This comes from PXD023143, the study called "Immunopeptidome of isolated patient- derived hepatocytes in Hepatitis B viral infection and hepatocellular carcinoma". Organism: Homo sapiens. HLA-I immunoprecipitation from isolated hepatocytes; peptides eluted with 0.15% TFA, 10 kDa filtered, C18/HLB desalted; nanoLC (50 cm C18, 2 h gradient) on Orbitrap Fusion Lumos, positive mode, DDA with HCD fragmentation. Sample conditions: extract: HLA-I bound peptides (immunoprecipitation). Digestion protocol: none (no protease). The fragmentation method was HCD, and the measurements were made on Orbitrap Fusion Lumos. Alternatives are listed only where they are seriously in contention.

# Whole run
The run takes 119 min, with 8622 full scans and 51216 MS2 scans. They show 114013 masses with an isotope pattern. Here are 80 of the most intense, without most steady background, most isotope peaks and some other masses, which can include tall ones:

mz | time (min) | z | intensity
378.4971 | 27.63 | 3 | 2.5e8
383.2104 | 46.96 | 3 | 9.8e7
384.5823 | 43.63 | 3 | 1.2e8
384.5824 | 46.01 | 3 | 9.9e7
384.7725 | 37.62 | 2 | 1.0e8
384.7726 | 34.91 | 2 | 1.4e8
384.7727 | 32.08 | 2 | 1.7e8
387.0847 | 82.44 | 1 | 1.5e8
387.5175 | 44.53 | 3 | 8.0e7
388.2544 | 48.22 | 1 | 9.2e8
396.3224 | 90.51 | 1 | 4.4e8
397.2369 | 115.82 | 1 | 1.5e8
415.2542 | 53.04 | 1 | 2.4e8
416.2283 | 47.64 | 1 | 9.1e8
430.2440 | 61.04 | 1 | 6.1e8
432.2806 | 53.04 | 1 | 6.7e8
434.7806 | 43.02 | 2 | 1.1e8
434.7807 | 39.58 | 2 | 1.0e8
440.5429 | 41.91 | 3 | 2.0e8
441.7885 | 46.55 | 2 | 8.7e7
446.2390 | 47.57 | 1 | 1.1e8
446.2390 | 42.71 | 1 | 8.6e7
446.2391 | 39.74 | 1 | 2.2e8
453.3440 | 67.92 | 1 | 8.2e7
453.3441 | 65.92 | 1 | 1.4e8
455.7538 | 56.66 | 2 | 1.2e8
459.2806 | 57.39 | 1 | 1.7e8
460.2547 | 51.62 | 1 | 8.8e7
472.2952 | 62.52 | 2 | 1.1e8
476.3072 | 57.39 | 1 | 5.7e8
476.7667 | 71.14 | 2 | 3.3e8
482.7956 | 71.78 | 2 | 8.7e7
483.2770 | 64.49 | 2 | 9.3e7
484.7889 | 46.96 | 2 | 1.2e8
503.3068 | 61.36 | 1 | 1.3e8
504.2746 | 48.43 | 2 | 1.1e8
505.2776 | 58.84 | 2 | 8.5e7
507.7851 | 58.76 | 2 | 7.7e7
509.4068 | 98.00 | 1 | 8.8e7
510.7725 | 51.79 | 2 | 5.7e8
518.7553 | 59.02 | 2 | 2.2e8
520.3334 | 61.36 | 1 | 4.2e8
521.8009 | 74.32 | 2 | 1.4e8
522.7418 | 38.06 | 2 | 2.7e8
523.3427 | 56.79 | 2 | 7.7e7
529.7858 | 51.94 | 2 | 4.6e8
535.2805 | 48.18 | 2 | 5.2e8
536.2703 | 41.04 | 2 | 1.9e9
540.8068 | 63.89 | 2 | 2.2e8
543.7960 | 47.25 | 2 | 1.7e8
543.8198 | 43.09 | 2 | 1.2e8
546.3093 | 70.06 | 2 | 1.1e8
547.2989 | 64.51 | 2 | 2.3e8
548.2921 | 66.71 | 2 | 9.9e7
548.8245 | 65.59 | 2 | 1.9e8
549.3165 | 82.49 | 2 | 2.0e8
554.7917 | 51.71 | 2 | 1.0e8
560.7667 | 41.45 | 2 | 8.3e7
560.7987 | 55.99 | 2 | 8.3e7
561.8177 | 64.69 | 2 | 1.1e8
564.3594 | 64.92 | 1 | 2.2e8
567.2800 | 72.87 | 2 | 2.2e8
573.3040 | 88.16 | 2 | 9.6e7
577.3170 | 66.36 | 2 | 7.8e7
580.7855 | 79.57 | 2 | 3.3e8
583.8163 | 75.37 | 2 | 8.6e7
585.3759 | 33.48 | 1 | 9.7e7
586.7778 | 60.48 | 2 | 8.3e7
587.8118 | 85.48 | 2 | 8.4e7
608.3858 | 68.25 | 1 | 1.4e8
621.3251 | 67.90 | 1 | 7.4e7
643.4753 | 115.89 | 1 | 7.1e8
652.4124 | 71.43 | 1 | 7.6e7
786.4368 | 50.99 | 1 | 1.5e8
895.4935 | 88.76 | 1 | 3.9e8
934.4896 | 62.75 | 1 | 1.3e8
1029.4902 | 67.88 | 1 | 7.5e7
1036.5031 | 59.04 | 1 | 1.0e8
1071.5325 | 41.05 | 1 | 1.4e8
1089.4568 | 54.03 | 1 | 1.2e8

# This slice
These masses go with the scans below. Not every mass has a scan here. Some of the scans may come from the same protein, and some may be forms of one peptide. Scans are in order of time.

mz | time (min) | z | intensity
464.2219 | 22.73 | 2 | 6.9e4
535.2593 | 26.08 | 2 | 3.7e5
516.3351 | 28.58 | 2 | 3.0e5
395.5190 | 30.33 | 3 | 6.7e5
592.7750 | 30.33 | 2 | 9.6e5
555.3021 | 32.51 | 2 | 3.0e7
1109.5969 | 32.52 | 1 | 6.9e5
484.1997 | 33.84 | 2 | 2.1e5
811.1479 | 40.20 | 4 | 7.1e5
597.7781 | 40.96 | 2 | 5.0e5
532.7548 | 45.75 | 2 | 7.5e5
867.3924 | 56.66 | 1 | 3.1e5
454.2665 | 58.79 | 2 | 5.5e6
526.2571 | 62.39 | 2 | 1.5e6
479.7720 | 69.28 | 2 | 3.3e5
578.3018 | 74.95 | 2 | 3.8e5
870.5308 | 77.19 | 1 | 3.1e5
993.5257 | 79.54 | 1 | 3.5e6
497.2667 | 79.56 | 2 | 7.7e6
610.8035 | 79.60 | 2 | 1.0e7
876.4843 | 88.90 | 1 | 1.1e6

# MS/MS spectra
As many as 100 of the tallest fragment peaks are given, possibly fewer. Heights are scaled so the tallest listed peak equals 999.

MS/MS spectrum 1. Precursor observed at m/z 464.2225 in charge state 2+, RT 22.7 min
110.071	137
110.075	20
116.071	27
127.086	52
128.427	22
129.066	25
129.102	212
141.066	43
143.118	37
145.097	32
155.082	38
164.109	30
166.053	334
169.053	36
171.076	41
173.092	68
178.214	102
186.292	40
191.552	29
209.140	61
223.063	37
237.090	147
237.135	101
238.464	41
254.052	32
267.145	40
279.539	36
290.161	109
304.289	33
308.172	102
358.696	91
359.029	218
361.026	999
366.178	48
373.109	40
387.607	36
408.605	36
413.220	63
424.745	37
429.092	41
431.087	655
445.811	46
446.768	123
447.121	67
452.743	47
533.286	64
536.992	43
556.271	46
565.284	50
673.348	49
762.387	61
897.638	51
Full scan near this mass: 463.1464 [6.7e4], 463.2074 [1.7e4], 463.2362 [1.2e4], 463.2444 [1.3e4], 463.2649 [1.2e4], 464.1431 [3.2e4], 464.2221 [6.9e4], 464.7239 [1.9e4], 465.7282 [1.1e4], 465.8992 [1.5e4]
Proposed sequence: HVAPQGTAM(ox) (confidence 99%)
Identified fragments:
m/z 166.053: y1+ +M(ox)
m/z 237.090: y2+ +A
m/z 237.135: b2+ +HV
m/z 308.172: b3+ +A
m/z 533.286: b5+ +PQ
m/z 267.145: b5++
m/z 762.387: b8+ +GTA
m/z 173.092: y2-CH4SO+
m/z 556.271: y6-CH4SO+
m/z 290.161: b3-H2O+
m/z 673.348: b7-H2O+
m/z 209.140: a2+
m/z 110.071: immonium H

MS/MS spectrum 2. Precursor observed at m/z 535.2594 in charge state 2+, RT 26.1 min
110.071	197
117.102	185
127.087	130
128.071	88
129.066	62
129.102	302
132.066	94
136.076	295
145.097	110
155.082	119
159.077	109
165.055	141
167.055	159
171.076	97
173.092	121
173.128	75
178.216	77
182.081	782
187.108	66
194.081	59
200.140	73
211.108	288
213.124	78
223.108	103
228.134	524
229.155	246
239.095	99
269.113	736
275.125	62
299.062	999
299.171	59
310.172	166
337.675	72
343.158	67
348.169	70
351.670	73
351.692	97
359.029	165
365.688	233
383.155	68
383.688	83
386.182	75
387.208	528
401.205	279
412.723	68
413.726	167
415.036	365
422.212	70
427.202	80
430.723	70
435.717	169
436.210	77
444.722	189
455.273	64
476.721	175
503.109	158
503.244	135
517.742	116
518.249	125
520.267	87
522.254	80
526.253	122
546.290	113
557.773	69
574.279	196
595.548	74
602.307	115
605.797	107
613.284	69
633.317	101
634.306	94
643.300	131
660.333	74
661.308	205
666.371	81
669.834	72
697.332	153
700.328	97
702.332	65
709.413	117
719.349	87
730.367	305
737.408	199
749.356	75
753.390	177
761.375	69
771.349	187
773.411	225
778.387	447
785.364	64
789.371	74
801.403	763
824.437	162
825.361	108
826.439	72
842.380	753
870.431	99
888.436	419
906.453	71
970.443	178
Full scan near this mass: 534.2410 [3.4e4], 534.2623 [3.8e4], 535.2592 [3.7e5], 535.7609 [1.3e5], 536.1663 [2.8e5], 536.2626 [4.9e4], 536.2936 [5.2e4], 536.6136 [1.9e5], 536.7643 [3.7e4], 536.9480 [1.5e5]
Proposed sequence: VQARM(ox)QASY (confidence 99%)
Identified fragments:
m/z 182.081: y1+ +Y
m/z 269.113: y2+ +S
m/z 771.349: y6+
m/z 842.380: y7+ +A
m/z 970.443: y8+ +Q
m/z 228.134: b2+ +VQ
m/z 299.171: b3+ +A
m/z 455.273: b4+ +R
m/z 602.307: b5+ +M(ox)
m/z 730.367: b6+ +Q
m/z 365.688: b6++
m/z 801.403: b7+ +A
m/z 401.205: b7++
m/z 888.436: b8+ +S
m/z 444.722: b8++
m/z 778.387: y7-CH4SO+
m/z 825.361: y7-NH3+
m/z 476.721: y8-H2O++
m/z 211.108: b2-NH3+
m/z 666.371: b6-CH4SO+
m/z 737.408: b7-CH4SO+
m/z 824.437: b8-CH4SO+
m/z 870.431: b8-H2O+
m/z 435.717: b8-H2O++
m/z 436.210: b8-NH3++
m/z 200.140: a2+
m/z 773.411: a7+
m/z 526.253: p-H2O++
m/z 159.077: int. AS
m/z 136.076: immonium Y

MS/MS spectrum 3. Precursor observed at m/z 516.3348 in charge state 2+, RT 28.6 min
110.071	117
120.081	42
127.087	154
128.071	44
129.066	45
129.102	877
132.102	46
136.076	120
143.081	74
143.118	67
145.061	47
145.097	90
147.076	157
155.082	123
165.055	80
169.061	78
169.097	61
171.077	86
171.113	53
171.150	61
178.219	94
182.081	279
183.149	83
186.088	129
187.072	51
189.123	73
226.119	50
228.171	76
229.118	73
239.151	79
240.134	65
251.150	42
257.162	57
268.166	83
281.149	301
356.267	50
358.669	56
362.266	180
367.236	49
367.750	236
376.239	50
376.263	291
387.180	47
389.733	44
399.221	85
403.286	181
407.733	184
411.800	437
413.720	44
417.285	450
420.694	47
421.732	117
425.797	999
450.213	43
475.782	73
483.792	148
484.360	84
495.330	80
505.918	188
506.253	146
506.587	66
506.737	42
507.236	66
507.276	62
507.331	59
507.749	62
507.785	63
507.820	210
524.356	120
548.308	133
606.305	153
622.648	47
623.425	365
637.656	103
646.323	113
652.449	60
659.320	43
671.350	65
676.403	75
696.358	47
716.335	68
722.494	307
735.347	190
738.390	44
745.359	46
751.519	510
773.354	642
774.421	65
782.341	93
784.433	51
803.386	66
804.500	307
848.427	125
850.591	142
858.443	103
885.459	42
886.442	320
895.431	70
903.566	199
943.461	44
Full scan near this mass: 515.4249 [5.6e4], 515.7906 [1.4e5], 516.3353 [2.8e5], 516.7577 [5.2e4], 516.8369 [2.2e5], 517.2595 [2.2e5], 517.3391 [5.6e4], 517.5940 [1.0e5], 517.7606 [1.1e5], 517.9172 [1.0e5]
Proposed sequence: KVKKPAVVY (confidence 99%)
Identified fragments:
m/z 182.081: y1+ +Y
m/z 281.149: y2+ +V
m/z 548.308: y5+ +PAV
m/z 676.403: y6+ +K
m/z 804.500: y7+ +K
m/z 903.566: y8+ +V
m/z 228.171: b2+ +KV
m/z 356.267: b3+ +K
m/z 484.360: b4+ +K
m/z 652.449: b6+ +PA
m/z 751.519: b7+ +V
m/z 376.263: b7++
m/z 850.591: b8+ +V
m/z 425.797: b8++
m/z 367.750: b7-NH3++
m/z 417.285: b8-NH3++
m/z 507.331: p-H2O++
m/z 507.820: p-NH3++
m/z 268.166: int. PAV
m/z 367.236: int. PAVV
m/z 136.076: immonium Y

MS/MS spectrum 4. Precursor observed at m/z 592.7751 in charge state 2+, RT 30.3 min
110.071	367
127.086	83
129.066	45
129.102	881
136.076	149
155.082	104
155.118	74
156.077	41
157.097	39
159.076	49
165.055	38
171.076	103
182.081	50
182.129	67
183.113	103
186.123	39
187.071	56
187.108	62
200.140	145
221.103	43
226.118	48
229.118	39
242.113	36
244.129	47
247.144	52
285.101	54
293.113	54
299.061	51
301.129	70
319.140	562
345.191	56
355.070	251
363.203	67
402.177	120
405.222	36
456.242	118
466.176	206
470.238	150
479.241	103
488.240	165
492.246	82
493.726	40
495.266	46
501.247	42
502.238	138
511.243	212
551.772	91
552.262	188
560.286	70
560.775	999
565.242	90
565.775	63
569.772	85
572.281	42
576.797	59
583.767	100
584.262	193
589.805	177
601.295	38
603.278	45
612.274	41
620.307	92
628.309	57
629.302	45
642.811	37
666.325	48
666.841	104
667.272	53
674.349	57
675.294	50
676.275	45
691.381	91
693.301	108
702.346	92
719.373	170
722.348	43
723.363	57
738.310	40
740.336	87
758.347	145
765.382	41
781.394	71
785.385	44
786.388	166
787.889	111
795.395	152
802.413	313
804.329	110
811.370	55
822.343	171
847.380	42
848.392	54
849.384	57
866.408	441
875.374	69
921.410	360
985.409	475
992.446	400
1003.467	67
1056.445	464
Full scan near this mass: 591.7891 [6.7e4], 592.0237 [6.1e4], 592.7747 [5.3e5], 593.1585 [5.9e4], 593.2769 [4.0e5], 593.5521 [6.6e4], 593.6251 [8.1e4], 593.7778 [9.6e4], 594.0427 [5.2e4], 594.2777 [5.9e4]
Proposed sequence: KAYEQVM(ox)HY (confidence 99%)
Identified fragments:
m/z 182.081: y1+ +Y
m/z 319.140: y2+ +H
m/z 466.176: y3+ +M(ox)
m/z 565.242: y4+ +V
m/z 693.301: y5+ +Q
m/z 822.343: y6+ +E
m/z 985.409: y7+ +Y
m/z 1056.445: y8+ +A
m/z 200.140: b2+ +KA
m/z 363.203: b3+ +Y
m/z 492.246: b4+ +E
m/z 620.307: b5+ +Q
m/z 719.373: b6+ +V
m/z 866.408: b7+ +M(ox)
m/z 1003.467: b8+ +H
m/z 502.238: b8++
m/z 301.129: y2-H2O+
m/z 402.177: y3-CH4SO+
m/z 501.247: y4-CH4SO+
m/z 629.302: y5-CH4SO+
m/z 676.275: y5-NH3+
m/z 758.347: y6-CH4SO+
m/z 804.329: y6-H2O+
m/z 921.410: y7-CH4SO+
m/z 992.446: y8-CH4SO+
m/z 182.129: b2-H2O+
m/z 183.113: b2-NH3+
m/z 345.191: b3-H2O+
m/z 603.278: b5-NH3+
m/z 702.346: b6-NH3+
m/z 802.413: b7-CH4SO+
m/z 848.392: b7-H2O+
m/z 849.384: b7-NH3+
m/z 493.726: b8-NH3++
m/z 691.381: a6+
m/z 560.775: p-CH4SO++
m/z 583.767: p-H2O++
m/z 584.262: p-NH3++
m/z 110.071: immonium H
m/z 136.076: immonium Y

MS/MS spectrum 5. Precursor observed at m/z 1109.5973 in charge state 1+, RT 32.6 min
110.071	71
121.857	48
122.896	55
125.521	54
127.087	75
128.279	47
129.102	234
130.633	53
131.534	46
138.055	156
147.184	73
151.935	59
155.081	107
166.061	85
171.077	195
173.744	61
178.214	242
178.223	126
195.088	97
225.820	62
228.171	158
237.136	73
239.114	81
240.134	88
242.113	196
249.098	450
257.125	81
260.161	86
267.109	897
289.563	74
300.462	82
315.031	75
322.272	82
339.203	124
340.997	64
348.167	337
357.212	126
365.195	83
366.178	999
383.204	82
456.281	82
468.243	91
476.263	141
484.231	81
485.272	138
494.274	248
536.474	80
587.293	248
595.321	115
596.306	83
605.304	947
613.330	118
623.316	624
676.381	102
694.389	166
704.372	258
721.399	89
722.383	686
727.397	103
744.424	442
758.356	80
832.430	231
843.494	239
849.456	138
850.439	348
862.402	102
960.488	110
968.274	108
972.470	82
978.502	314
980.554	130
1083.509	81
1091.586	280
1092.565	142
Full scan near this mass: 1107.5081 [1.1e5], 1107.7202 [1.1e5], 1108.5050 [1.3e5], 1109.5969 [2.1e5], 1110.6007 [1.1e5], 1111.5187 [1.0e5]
Proposed sequence: EHVKEVQQL (confidence 99%)
Identified fragments:
m/z 260.161: y2+ +QL
m/z 744.424: y6+
m/z 843.494: y7+ +V
m/z 980.554: y8+ +H
m/z 267.109: b2+ +EH
m/z 366.178: b3+ +V
m/z 494.274: b4+ +K
m/z 623.316: b5+ +E
m/z 722.383: b6+ +V
m/z 850.439: b7+ +Q
m/z 978.502: b8+ +Q
m/z 727.397: y6-NH3+
m/z 476.263: b4-H2O+
m/z 605.304: b5-H2O+
m/z 704.372: b6-H2O+
m/z 832.430: b7-H2O+
m/z 960.488: b8-H2O+
m/z 239.114: a2+
m/z 595.321: a5+
m/z 694.389: a6+
m/z 1091.586: p-H2O+
m/z 1092.565: p-NH3+
m/z 228.171: int. VK
m/z 237.136: int. HV
m/z 257.125: int. QQ
m/z 339.203: int. VKE-H2O
m/z 357.212: int. VKE
m/z 456.281: int. VKEV
m/z 485.272: int. KEVQ
m/z 110.071: immonium H

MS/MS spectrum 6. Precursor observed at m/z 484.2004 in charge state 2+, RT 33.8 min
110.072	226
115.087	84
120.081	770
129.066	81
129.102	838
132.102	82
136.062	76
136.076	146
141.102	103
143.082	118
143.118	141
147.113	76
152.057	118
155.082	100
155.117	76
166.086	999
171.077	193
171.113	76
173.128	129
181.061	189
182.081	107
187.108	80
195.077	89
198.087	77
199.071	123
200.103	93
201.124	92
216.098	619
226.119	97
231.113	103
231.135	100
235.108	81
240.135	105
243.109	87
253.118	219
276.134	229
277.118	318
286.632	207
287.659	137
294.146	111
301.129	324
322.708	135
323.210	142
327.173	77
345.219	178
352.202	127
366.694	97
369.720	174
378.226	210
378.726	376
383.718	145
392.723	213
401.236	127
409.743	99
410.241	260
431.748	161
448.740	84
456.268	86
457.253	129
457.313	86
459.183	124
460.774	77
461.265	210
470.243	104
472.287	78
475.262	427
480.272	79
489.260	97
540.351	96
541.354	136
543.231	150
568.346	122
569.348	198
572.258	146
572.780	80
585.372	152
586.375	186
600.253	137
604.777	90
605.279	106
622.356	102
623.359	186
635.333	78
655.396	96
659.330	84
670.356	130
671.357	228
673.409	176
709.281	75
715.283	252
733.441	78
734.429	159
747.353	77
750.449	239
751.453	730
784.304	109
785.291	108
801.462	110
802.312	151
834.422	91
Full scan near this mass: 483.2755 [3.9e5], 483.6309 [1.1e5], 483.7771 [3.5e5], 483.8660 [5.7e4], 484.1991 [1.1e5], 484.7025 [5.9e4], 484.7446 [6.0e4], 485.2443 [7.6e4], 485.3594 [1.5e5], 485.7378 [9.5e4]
Proposed sequence: YHGNAGDSF (confidence 99%)
Identified fragments:
m/z 166.086: y1+ +F
m/z 253.118: y2+ +S
m/z 301.129: b2+ +YH
m/z 543.231: b5+ +GNA
m/z 600.253: b6+ +G
m/z 715.283: b7+ +D
m/z 802.312: b8+ +S
m/z 235.108: y2-H2O+
m/z 784.304: b8-H2O+
m/z 785.291: b8-NH3+
m/z 572.258: a6+
m/z 243.109: int. GNA
m/z 110.072: immonium H
m/z 120.081: immonium F
m/z 136.076: immonium Y

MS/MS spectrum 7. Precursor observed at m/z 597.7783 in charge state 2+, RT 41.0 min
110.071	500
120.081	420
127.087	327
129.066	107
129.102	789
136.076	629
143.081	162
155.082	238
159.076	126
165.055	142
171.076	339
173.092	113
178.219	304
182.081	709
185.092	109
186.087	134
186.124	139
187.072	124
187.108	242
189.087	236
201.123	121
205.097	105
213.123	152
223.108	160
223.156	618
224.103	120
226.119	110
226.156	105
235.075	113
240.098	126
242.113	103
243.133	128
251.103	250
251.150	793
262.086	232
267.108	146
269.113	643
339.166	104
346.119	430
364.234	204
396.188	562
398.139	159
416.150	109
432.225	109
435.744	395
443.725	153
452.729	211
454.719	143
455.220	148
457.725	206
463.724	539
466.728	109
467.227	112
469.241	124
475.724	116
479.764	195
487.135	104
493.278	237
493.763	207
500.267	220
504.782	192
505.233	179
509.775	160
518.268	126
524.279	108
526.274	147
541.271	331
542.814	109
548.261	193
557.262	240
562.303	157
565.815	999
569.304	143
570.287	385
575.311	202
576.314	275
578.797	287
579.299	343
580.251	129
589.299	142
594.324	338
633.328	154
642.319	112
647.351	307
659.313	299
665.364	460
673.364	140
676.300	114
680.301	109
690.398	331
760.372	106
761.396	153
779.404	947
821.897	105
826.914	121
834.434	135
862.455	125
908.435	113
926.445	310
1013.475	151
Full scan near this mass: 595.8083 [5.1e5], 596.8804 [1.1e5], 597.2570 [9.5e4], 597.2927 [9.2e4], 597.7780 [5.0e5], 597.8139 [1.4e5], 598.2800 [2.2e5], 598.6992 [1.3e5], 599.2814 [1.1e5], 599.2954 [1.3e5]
Proposed sequence: HIIETANM(ox)SY (confidence 99%)
Identified fragments:
m/z 182.081: y1+ +Y
m/z 269.113: y2+ +S
m/z 416.150: y3+ +M(ox)
m/z 251.150: b2+ +HI
m/z 364.234: b3+ +I
m/z 493.278: b4+ +E
m/z 594.324: b5+ +T
m/z 665.364: b6+ +A
m/z 779.404: b7+ +N
m/z 926.445: b8+ +M(ox)
m/z 463.724: b8++
m/z 1013.475: b9+ +S
m/z 251.103: y2-H2O+
m/z 398.139: y3-H2O+
m/z 576.314: b5-H2O+
m/z 647.351: b6-H2O+
m/z 761.396: b7-H2O+
m/z 908.435: b8-H2O+
m/z 454.719: b8-H2O++
m/z 223.156: a2+
m/z 110.071: immonium H
m/z 136.076: immonium Y
m/z 455.220: b8-H2O++ iso1

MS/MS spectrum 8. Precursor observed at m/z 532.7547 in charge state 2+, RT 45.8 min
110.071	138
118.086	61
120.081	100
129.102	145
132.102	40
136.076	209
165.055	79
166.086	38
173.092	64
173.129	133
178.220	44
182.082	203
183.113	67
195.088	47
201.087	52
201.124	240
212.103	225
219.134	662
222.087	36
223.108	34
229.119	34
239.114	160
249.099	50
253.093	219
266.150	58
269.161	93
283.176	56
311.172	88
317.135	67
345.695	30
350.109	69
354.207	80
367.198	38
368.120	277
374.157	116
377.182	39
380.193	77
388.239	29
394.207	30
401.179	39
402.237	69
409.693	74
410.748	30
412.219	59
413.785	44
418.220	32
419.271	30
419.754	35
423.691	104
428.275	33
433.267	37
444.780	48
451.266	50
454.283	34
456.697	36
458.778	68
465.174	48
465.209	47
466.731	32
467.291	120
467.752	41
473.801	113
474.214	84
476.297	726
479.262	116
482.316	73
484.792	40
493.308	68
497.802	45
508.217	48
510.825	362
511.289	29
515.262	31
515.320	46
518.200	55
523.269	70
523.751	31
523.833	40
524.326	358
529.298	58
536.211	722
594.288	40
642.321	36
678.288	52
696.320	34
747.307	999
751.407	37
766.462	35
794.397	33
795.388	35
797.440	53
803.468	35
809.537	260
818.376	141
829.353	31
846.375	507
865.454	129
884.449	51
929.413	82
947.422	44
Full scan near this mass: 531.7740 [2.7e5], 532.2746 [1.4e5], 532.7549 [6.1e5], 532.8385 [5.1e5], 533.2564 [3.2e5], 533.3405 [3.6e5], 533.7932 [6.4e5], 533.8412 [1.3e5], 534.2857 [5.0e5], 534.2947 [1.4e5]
Proposed sequence: DHDPAPNVTV (confidence 99%)
Identified fragments:
m/z 118.086: y1+ +V
m/z 219.134: y2+ +T
m/z 529.298: y5+ +PNV
m/z 253.093: b2+ +DH
m/z 368.120: b3+ +D
m/z 465.174: b4+ +P
m/z 536.211: b5+ +A
m/z 317.135: b6++ +P
m/z 747.307: b7+ +N
m/z 374.157: b7++
m/z 846.375: b8+ +V
m/z 423.691: b8++
m/z 947.422: b9+ +T
m/z 474.214: b9++
m/z 201.124: y2-H2O+
m/z 511.289: y5-H2O+
m/z 794.397: y8-H2O+
m/z 795.388: y8-NH3+
m/z 466.731: y9-NH3++
m/z 350.109: b3-H2O+
m/z 518.200: b5-H2O+
m/z 829.353: b8-NH3+
m/z 929.413: b9-H2O+
m/z 465.209: b9-H2O++
m/z 508.217: a5+
m/z 818.376: a8+
m/z 523.751: p-H2O++
m/z 212.103: int. PN
m/z 266.150: int. PAP
m/z 311.172: int. PNV
m/z 380.193: int. PAPN
m/z 412.219: int. PNVT
m/z 479.262: int. PAPNV
m/z 110.071: immonium H

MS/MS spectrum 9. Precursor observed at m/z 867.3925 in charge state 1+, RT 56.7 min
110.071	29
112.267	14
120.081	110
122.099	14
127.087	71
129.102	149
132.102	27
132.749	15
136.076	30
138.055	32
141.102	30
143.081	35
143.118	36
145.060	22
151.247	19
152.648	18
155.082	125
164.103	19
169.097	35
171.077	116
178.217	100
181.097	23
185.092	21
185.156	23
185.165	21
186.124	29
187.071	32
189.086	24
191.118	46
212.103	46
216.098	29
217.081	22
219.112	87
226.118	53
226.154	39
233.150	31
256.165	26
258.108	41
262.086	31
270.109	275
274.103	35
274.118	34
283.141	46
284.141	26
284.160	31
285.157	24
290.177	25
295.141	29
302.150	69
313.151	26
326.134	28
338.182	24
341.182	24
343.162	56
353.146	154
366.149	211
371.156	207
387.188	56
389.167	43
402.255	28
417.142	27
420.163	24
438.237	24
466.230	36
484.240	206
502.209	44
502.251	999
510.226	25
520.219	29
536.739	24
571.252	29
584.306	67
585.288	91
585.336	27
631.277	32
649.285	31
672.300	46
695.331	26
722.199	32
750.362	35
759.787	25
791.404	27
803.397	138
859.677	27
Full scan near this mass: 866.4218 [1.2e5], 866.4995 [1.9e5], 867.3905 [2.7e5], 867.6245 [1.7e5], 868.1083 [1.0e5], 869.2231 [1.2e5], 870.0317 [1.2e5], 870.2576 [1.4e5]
Proposed sequence: FAM(ox)PGDTL (confidence 90%)
Identified fragments:
m/z 132.102: y1+ +L
m/z 233.150: y2+ +T
m/z 502.251: y5+ +PGD
m/z 649.285: y6+ +M(ox)
m/z 219.112: b2+ +FA
m/z 366.149: b3+ +M(ox)
m/z 520.219: b5+ +PG
m/z 387.188: y4-H2O+
m/z 484.240: y5-H2O+
m/z 585.288: y6-CH4SO+
m/z 631.277: y6-H2O+
m/z 302.150: b3-CH4SO+
m/z 502.209: b5-H2O+
m/z 571.252: b6-CH4SO+
m/z 672.300: b7-CH4SO+
m/z 191.118: a2+
m/z 803.397: p-CH4SO+
m/z 270.109: int. PGD
m/z 274.103: int. GDT
m/z 371.156: int. PGDT
m/z 417.142: int. M(ox)PGD
m/z 120.081: immonium F

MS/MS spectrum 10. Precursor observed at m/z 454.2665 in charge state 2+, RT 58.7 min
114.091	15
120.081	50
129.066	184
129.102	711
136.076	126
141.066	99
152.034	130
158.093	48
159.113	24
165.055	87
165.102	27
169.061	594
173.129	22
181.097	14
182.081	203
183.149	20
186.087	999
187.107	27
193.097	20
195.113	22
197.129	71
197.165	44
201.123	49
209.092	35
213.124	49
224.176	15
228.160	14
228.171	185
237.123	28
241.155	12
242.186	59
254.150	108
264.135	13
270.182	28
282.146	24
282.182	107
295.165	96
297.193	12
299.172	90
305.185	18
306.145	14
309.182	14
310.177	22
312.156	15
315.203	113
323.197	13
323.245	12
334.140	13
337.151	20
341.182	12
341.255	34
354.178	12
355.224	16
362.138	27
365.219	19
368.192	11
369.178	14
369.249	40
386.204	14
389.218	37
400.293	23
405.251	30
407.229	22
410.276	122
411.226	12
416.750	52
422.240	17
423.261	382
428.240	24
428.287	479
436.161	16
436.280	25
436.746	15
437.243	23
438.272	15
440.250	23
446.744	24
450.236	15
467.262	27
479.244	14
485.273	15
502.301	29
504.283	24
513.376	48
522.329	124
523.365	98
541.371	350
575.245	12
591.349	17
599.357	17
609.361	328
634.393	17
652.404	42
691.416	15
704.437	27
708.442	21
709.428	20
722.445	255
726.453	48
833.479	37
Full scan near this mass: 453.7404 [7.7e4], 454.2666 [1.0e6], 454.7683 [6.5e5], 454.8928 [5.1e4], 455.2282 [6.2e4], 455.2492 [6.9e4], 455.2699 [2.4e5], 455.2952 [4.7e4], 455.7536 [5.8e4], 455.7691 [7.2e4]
Proposed sequence: GQLSVKLY (confidence 99%)
Identified fragments:
m/z 182.081: y1+ +Y
m/z 295.165: y2+ +L
m/z 423.261: y3+ +K
m/z 522.329: y4+ +V
m/z 609.361: y5+ +S
m/z 305.185: y5++
m/z 722.445: y6+ +L
m/z 186.087: b2+ +GQ
m/z 299.172: b3+ +L
m/z 386.204: b4+ +S
m/z 485.273: b5+ +V
m/z 726.453: b7+ +KL
m/z 405.251: y3-H2O+
m/z 591.349: y5-H2O+
m/z 704.437: y6-H2O+
m/z 833.479: y7-NH3+
m/z 416.750: y7-H2O++
m/z 169.061: b2-NH3+
m/z 282.146: b3-NH3+
m/z 368.192: b4-H2O+
m/z 369.178: b4-NH3+
m/z 467.262: b5-H2O+
m/z 708.442: b7-H2O+
m/z 709.428: b7-NH3+
m/z 158.093: a2+
m/z 159.113: int. SV-CO
m/z 173.129: int. LS-CO
m/z 187.107: int. SV
m/z 201.123: int. LS
m/z 228.171: int. VK
m/z 242.186: int. KL
m/z 297.193: int. SVK-H2O
m/z 315.203: int. SVK
m/z 341.255: int. VKL
m/z 428.287: int. LSVK
m/z 136.076: immonium Y

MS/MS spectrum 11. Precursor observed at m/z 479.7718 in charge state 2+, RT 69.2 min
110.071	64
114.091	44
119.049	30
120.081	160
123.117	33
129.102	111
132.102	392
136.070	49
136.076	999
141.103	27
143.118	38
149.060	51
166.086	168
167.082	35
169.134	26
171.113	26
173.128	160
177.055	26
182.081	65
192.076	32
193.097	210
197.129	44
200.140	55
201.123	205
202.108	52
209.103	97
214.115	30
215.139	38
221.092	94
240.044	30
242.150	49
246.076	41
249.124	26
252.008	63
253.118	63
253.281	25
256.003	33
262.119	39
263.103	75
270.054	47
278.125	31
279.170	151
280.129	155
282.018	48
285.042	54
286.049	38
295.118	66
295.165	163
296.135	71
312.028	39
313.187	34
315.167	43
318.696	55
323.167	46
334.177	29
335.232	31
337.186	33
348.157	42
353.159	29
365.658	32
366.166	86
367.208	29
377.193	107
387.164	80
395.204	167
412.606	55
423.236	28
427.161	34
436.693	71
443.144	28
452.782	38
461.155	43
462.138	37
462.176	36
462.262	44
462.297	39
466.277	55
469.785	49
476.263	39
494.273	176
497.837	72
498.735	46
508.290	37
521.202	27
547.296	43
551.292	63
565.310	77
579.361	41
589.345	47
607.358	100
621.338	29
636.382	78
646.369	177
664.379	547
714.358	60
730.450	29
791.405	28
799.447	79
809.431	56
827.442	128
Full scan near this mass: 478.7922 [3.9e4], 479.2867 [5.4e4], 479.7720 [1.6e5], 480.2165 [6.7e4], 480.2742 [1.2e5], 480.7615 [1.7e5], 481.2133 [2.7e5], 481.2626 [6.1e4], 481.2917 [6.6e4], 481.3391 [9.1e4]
Proposed sequence: AHSVVLGYL (confidence 99%)
Identified fragments:
m/z 132.102: y1+ +L
m/z 295.165: y2+ +Y
m/z 209.103: b2+ +AH
m/z 296.135: b3+ +S
m/z 395.204: b4+ +V
m/z 494.273: b5+ +V
m/z 607.358: b6+ +L
m/z 664.379: b7+ +G
m/z 827.442: b8+ +Y
m/z 114.091: y1-H2O+
m/z 334.177: y3-H2O+
m/z 278.125: b3-H2O+
m/z 377.193: b4-H2O+
m/z 476.263: b5-H2O+
m/z 589.345: b6-H2O+
m/z 646.369: b7-H2O+
m/z 809.431: b8-H2O+
m/z 367.208: a4+
m/z 466.277: a5+
m/z 579.361: a6+
m/z 636.382: a7+
m/z 799.447: a8+
m/z 143.118: int. LG-CO
m/z 171.113: int. LG
m/z 193.097: int. GY-CO
m/z 221.092: int. GY
m/z 423.236: int. HSVV
m/z 110.071: immonium H
m/z 136.076: immonium Y

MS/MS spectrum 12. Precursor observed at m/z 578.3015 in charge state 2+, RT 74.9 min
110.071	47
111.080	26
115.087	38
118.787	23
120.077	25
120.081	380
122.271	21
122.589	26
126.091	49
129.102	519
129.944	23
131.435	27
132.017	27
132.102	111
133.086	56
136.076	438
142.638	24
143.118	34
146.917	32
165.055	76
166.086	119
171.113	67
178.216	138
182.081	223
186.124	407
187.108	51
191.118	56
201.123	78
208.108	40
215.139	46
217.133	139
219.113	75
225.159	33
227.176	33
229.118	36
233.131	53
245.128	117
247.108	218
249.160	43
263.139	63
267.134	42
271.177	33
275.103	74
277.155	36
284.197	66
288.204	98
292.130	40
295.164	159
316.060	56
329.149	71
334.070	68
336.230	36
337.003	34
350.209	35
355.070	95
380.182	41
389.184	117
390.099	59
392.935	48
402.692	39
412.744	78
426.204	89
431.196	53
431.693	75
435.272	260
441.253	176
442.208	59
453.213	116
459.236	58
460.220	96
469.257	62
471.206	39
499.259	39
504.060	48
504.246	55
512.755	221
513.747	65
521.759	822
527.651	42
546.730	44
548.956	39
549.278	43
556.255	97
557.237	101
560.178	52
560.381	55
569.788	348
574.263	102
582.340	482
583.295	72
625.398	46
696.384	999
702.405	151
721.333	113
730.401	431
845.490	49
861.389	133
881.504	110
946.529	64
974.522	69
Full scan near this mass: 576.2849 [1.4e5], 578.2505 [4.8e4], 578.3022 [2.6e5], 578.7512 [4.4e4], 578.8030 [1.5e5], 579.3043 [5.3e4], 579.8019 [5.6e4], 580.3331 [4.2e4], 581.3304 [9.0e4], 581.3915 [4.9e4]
Proposed sequence: (pyro)-QYGKNFFRI (confidence 99%)
Identified fragments:
m/z 132.102: y1+ +I
m/z 288.204: y2+ +R
m/z 435.272: y3+ +F
m/z 582.340: y4+ +F
m/z 696.384: y5+ +N
m/z 412.744: y6++ +K
m/z 881.504: y7+ +G
m/z 441.253: y7++
m/z 275.103: b2+ +(pyro)-QY
m/z 460.220: b4+ +GK
m/z 574.263: b5+ +N
m/z 721.333: b6+ +F
m/z 512.755: b8++ +FR
m/z 271.177: y2-NH3+
m/z 442.208: b4-H2O+
m/z 556.255: b5-H2O+
m/z 557.237: b5-NH3+
m/z 504.246: b8-NH3++
m/z 247.108: a2+
m/z 569.788: p-NH3++
m/z 186.124: int. GK
m/z 120.081: immonium F
m/z 136.076: immonium Y

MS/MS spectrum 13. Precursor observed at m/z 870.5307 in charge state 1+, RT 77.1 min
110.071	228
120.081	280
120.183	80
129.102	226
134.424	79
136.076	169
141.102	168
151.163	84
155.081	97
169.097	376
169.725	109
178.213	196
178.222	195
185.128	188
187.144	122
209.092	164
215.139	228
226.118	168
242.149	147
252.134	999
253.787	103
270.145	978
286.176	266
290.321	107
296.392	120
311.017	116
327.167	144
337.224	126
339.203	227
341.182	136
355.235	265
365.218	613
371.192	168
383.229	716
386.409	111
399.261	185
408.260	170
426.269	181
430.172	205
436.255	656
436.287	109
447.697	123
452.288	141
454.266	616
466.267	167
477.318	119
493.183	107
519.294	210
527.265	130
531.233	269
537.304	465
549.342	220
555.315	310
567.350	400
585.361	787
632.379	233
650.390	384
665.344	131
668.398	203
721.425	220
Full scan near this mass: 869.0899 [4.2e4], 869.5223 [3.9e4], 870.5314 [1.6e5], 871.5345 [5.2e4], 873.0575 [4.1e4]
Proposed sequence: APTLALTIA (confidence 80%) / LATPATLAL (confidence 10%)
The fragments do not clearly separate these candidates.
Identified fragments (top candidate):
m/z 169.097: b2+ +AP
m/z 270.145: b3+ +T
m/z 383.229: b4+ +L
m/z 454.266: b5+ +A
m/z 567.350: b6+ +L
m/z 668.398: b7+ +T
m/z 185.128: y2-H2O+
m/z 286.176: y3-H2O+
m/z 399.261: y4-H2O+
m/z 365.218: b4-H2O+
m/z 436.255: b5-H2O+
m/z 549.342: b6-H2O+
m/z 650.390: b7-H2O+
m/z 141.102: a2+
m/z 242.149: a3+
m/z 355.235: a4+
m/z 426.269: a5+

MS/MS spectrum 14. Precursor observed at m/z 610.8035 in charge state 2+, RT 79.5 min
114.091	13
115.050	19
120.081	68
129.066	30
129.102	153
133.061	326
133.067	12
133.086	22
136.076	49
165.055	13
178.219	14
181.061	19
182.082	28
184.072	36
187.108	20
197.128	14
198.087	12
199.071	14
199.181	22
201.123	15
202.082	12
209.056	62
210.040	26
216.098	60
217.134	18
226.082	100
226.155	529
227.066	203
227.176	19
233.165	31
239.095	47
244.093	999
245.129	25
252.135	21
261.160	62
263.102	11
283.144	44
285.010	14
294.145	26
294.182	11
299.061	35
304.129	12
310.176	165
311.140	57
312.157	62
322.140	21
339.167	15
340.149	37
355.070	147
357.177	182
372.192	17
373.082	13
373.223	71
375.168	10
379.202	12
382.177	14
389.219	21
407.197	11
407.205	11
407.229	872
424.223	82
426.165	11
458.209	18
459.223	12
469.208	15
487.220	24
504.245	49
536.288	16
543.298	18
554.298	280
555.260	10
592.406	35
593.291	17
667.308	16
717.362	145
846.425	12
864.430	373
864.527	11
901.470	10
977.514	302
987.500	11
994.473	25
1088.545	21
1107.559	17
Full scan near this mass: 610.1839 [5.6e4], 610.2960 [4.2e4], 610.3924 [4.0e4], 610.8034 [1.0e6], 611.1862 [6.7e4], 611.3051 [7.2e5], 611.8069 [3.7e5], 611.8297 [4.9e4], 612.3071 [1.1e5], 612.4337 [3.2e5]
Proposed sequence: DQIFYFPKY (confidence 99%)
Identified fragments:
m/z 182.082: y1+ +Y
m/z 310.176: y2+ +K
m/z 407.229: y3+ +P
m/z 554.298: y4+ +F
m/z 717.362: y5+ +Y
m/z 864.430: y6+ +F
m/z 977.514: y7+ +I
m/z 244.093: b2+ +DQ
m/z 357.177: b3+ +I
m/z 504.245: b4+ +F
m/z 667.308: b5+ +Y
m/z 389.219: y3-H2O+
m/z 536.288: y4-H2O+
m/z 1088.545: y8-NH3+
m/z 226.082: b2-H2O+
m/z 227.066: b2-NH3+
m/z 339.167: b3-H2O+
m/z 340.149: b3-NH3+
m/z 487.220: b4-NH3+
m/z 216.098: a2+
m/z 217.134: int. FP-CO
m/z 226.155: int. PK
m/z 233.165: int. IF-CO
m/z 245.129: int. FP
m/z 261.160: int. IF
m/z 283.144: int. FY-CO
m/z 311.140: int. FY
m/z 373.223: int. FPK
m/z 424.223: int. IFY
m/z 458.209: int. FYF
m/z 555.260: int. FYFP
m/z 120.081: immonium F
m/z 136.076: immonium Y

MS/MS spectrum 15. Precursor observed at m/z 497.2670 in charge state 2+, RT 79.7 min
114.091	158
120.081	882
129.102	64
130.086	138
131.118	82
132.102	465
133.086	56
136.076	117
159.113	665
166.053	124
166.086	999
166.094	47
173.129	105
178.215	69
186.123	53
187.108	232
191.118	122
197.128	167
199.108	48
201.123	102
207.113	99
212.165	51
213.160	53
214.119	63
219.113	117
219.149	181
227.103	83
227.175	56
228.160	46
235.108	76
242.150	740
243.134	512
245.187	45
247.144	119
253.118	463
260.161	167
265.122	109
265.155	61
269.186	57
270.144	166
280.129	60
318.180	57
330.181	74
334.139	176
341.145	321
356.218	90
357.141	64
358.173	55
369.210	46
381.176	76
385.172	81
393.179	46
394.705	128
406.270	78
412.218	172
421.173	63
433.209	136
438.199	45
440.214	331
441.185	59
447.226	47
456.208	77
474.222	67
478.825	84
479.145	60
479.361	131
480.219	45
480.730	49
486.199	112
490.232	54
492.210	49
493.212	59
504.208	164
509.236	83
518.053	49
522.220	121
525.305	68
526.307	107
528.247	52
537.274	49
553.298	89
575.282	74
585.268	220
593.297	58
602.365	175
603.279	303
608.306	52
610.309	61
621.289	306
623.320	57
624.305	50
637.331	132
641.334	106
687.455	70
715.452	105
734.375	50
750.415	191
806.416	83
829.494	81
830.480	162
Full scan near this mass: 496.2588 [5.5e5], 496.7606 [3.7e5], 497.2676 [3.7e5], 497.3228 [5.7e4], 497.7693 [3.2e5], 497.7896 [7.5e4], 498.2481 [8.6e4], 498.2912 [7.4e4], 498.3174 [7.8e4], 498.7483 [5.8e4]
Proposed sequence: FADSTVLQL (confidence 98%)
Identified fragments:
m/z 132.102: y1+ +L
m/z 260.161: y2+ +Q
m/z 219.113: b2+ +FA
m/z 334.139: b3+ +D
m/z 421.173: b4+ +S
m/z 522.220: b5+ +T
m/z 621.289: b6+ +V
m/z 734.375: b7+ +L
m/z 114.091: y1-H2O+
m/z 242.150: y2-H2O+
m/z 243.134: y2-NH3+
m/z 356.218: y3-NH3+
m/z 504.208: b5-H2O+
m/z 603.279: b6-H2O+
m/z 191.118: a2+
m/z 393.179: a4+
m/z 593.297: a6+
m/z 120.081: immonium F

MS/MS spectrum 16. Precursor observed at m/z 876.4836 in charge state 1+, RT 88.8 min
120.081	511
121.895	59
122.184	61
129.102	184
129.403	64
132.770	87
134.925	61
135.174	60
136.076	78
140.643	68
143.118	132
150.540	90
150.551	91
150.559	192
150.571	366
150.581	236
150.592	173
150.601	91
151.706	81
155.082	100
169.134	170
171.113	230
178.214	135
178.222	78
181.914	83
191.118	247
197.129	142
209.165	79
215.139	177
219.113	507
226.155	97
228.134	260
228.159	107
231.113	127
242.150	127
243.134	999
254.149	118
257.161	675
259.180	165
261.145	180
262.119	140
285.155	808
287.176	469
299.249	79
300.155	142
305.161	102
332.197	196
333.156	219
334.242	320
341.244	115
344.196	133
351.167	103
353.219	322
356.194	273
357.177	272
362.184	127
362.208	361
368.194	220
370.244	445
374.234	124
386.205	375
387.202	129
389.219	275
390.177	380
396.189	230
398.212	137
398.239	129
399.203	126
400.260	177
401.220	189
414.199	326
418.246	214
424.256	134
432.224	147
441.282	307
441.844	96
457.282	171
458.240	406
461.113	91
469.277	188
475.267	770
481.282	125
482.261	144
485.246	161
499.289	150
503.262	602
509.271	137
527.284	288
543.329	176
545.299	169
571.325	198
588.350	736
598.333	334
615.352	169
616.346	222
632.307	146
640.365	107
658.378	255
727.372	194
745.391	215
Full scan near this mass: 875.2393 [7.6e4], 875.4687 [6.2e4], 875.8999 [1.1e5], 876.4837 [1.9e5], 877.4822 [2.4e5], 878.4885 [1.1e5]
Proposed sequence: FALGGGLEL (confidence 99%)
Identified fragments:
m/z 261.145: y2+ +EL
m/z 545.299: y6+
m/z 658.378: y7+ +L
m/z 219.113: b2+ +FA
m/z 332.197: b3+ +L
m/z 389.219: b4+ +G
m/z 503.262: b6+ +GG
m/z 616.346: b7+ +L
m/z 745.391: b8+ +E
m/z 243.134: y2-H2O+
m/z 527.284: y6-H2O+
m/z 640.365: y7-H2O+
m/z 598.333: b7-H2O+
m/z 727.372: b8-H2O+
m/z 191.118: a2+
m/z 475.267: a6+
m/z 588.350: a7+
m/z 228.134: int. LGG
m/z 242.150: int. ALG
m/z 285.155: int. LGGG
m/z 300.155: int. GLE
m/z 357.177: int. GGLE
m/z 120.081: immonium F

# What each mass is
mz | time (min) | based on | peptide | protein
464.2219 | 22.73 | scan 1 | HVAPQGTAM(ox) | C8G
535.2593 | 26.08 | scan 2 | VQARM(ox)QASY | RRBP1
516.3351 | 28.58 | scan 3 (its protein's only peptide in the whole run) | KVKKPAVVY | F2R (rests on one peptide)
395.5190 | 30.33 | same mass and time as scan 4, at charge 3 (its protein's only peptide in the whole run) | KAYEQVM(ox)HY | FOXA2 (rests on one peptide)
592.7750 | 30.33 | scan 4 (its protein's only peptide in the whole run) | KAYEQVM(ox)HY | FOXA2 (rests on one peptide)
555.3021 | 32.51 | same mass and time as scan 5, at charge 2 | EHVKEVQQL | RRBP1
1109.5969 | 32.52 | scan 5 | EHVKEVQQL | RRBP1
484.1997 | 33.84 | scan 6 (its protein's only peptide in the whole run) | YHGNAGDSF | ANGPTL2 (rests on one peptide)
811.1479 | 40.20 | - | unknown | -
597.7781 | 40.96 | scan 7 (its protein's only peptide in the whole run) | HIIETANM(ox)SY | MT-ND5 (rests on one peptide)
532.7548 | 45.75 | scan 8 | DHDPAPNVTV | RRBP1
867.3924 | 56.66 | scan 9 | FAM(ox)PGDTL | ARHGEF40
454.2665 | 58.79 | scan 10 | GQLSVKLY | C8G
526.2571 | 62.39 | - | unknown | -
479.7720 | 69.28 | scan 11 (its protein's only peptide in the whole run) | AHSVVLGYL | EXOC4 (rests on one peptide)
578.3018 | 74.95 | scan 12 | (pyro)-QYGKNFFRI | RERE
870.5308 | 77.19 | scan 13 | APTLALTIA (uncertain) | -
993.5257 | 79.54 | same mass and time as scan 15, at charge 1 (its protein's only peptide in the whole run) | FADSTVLQL | ENTPD5 (rests on one peptide)
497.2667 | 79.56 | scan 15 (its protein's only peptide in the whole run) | FADSTVLQL | ENTPD5 (rests on one peptide)
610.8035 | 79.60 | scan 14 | DQIFYFPKY | C8G
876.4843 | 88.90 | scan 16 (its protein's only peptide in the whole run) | FALGGGLEL | ECHDC2 (rests on one peptide)

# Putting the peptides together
- Scans 1, 10 and 14: 3 peptides of Complement component C8 gamma chain (C8G, P07360). These scans cover residues 76-84, 144-151 and 177-185 of its 202 residues.
- Scans 2, 5 and 8: 3 peptides of Ribosome-binding protein 1 (RRBP1, Q9P2E9). These scans cover residues 85-94, 758-766 and 768-776 of its 1410 residues.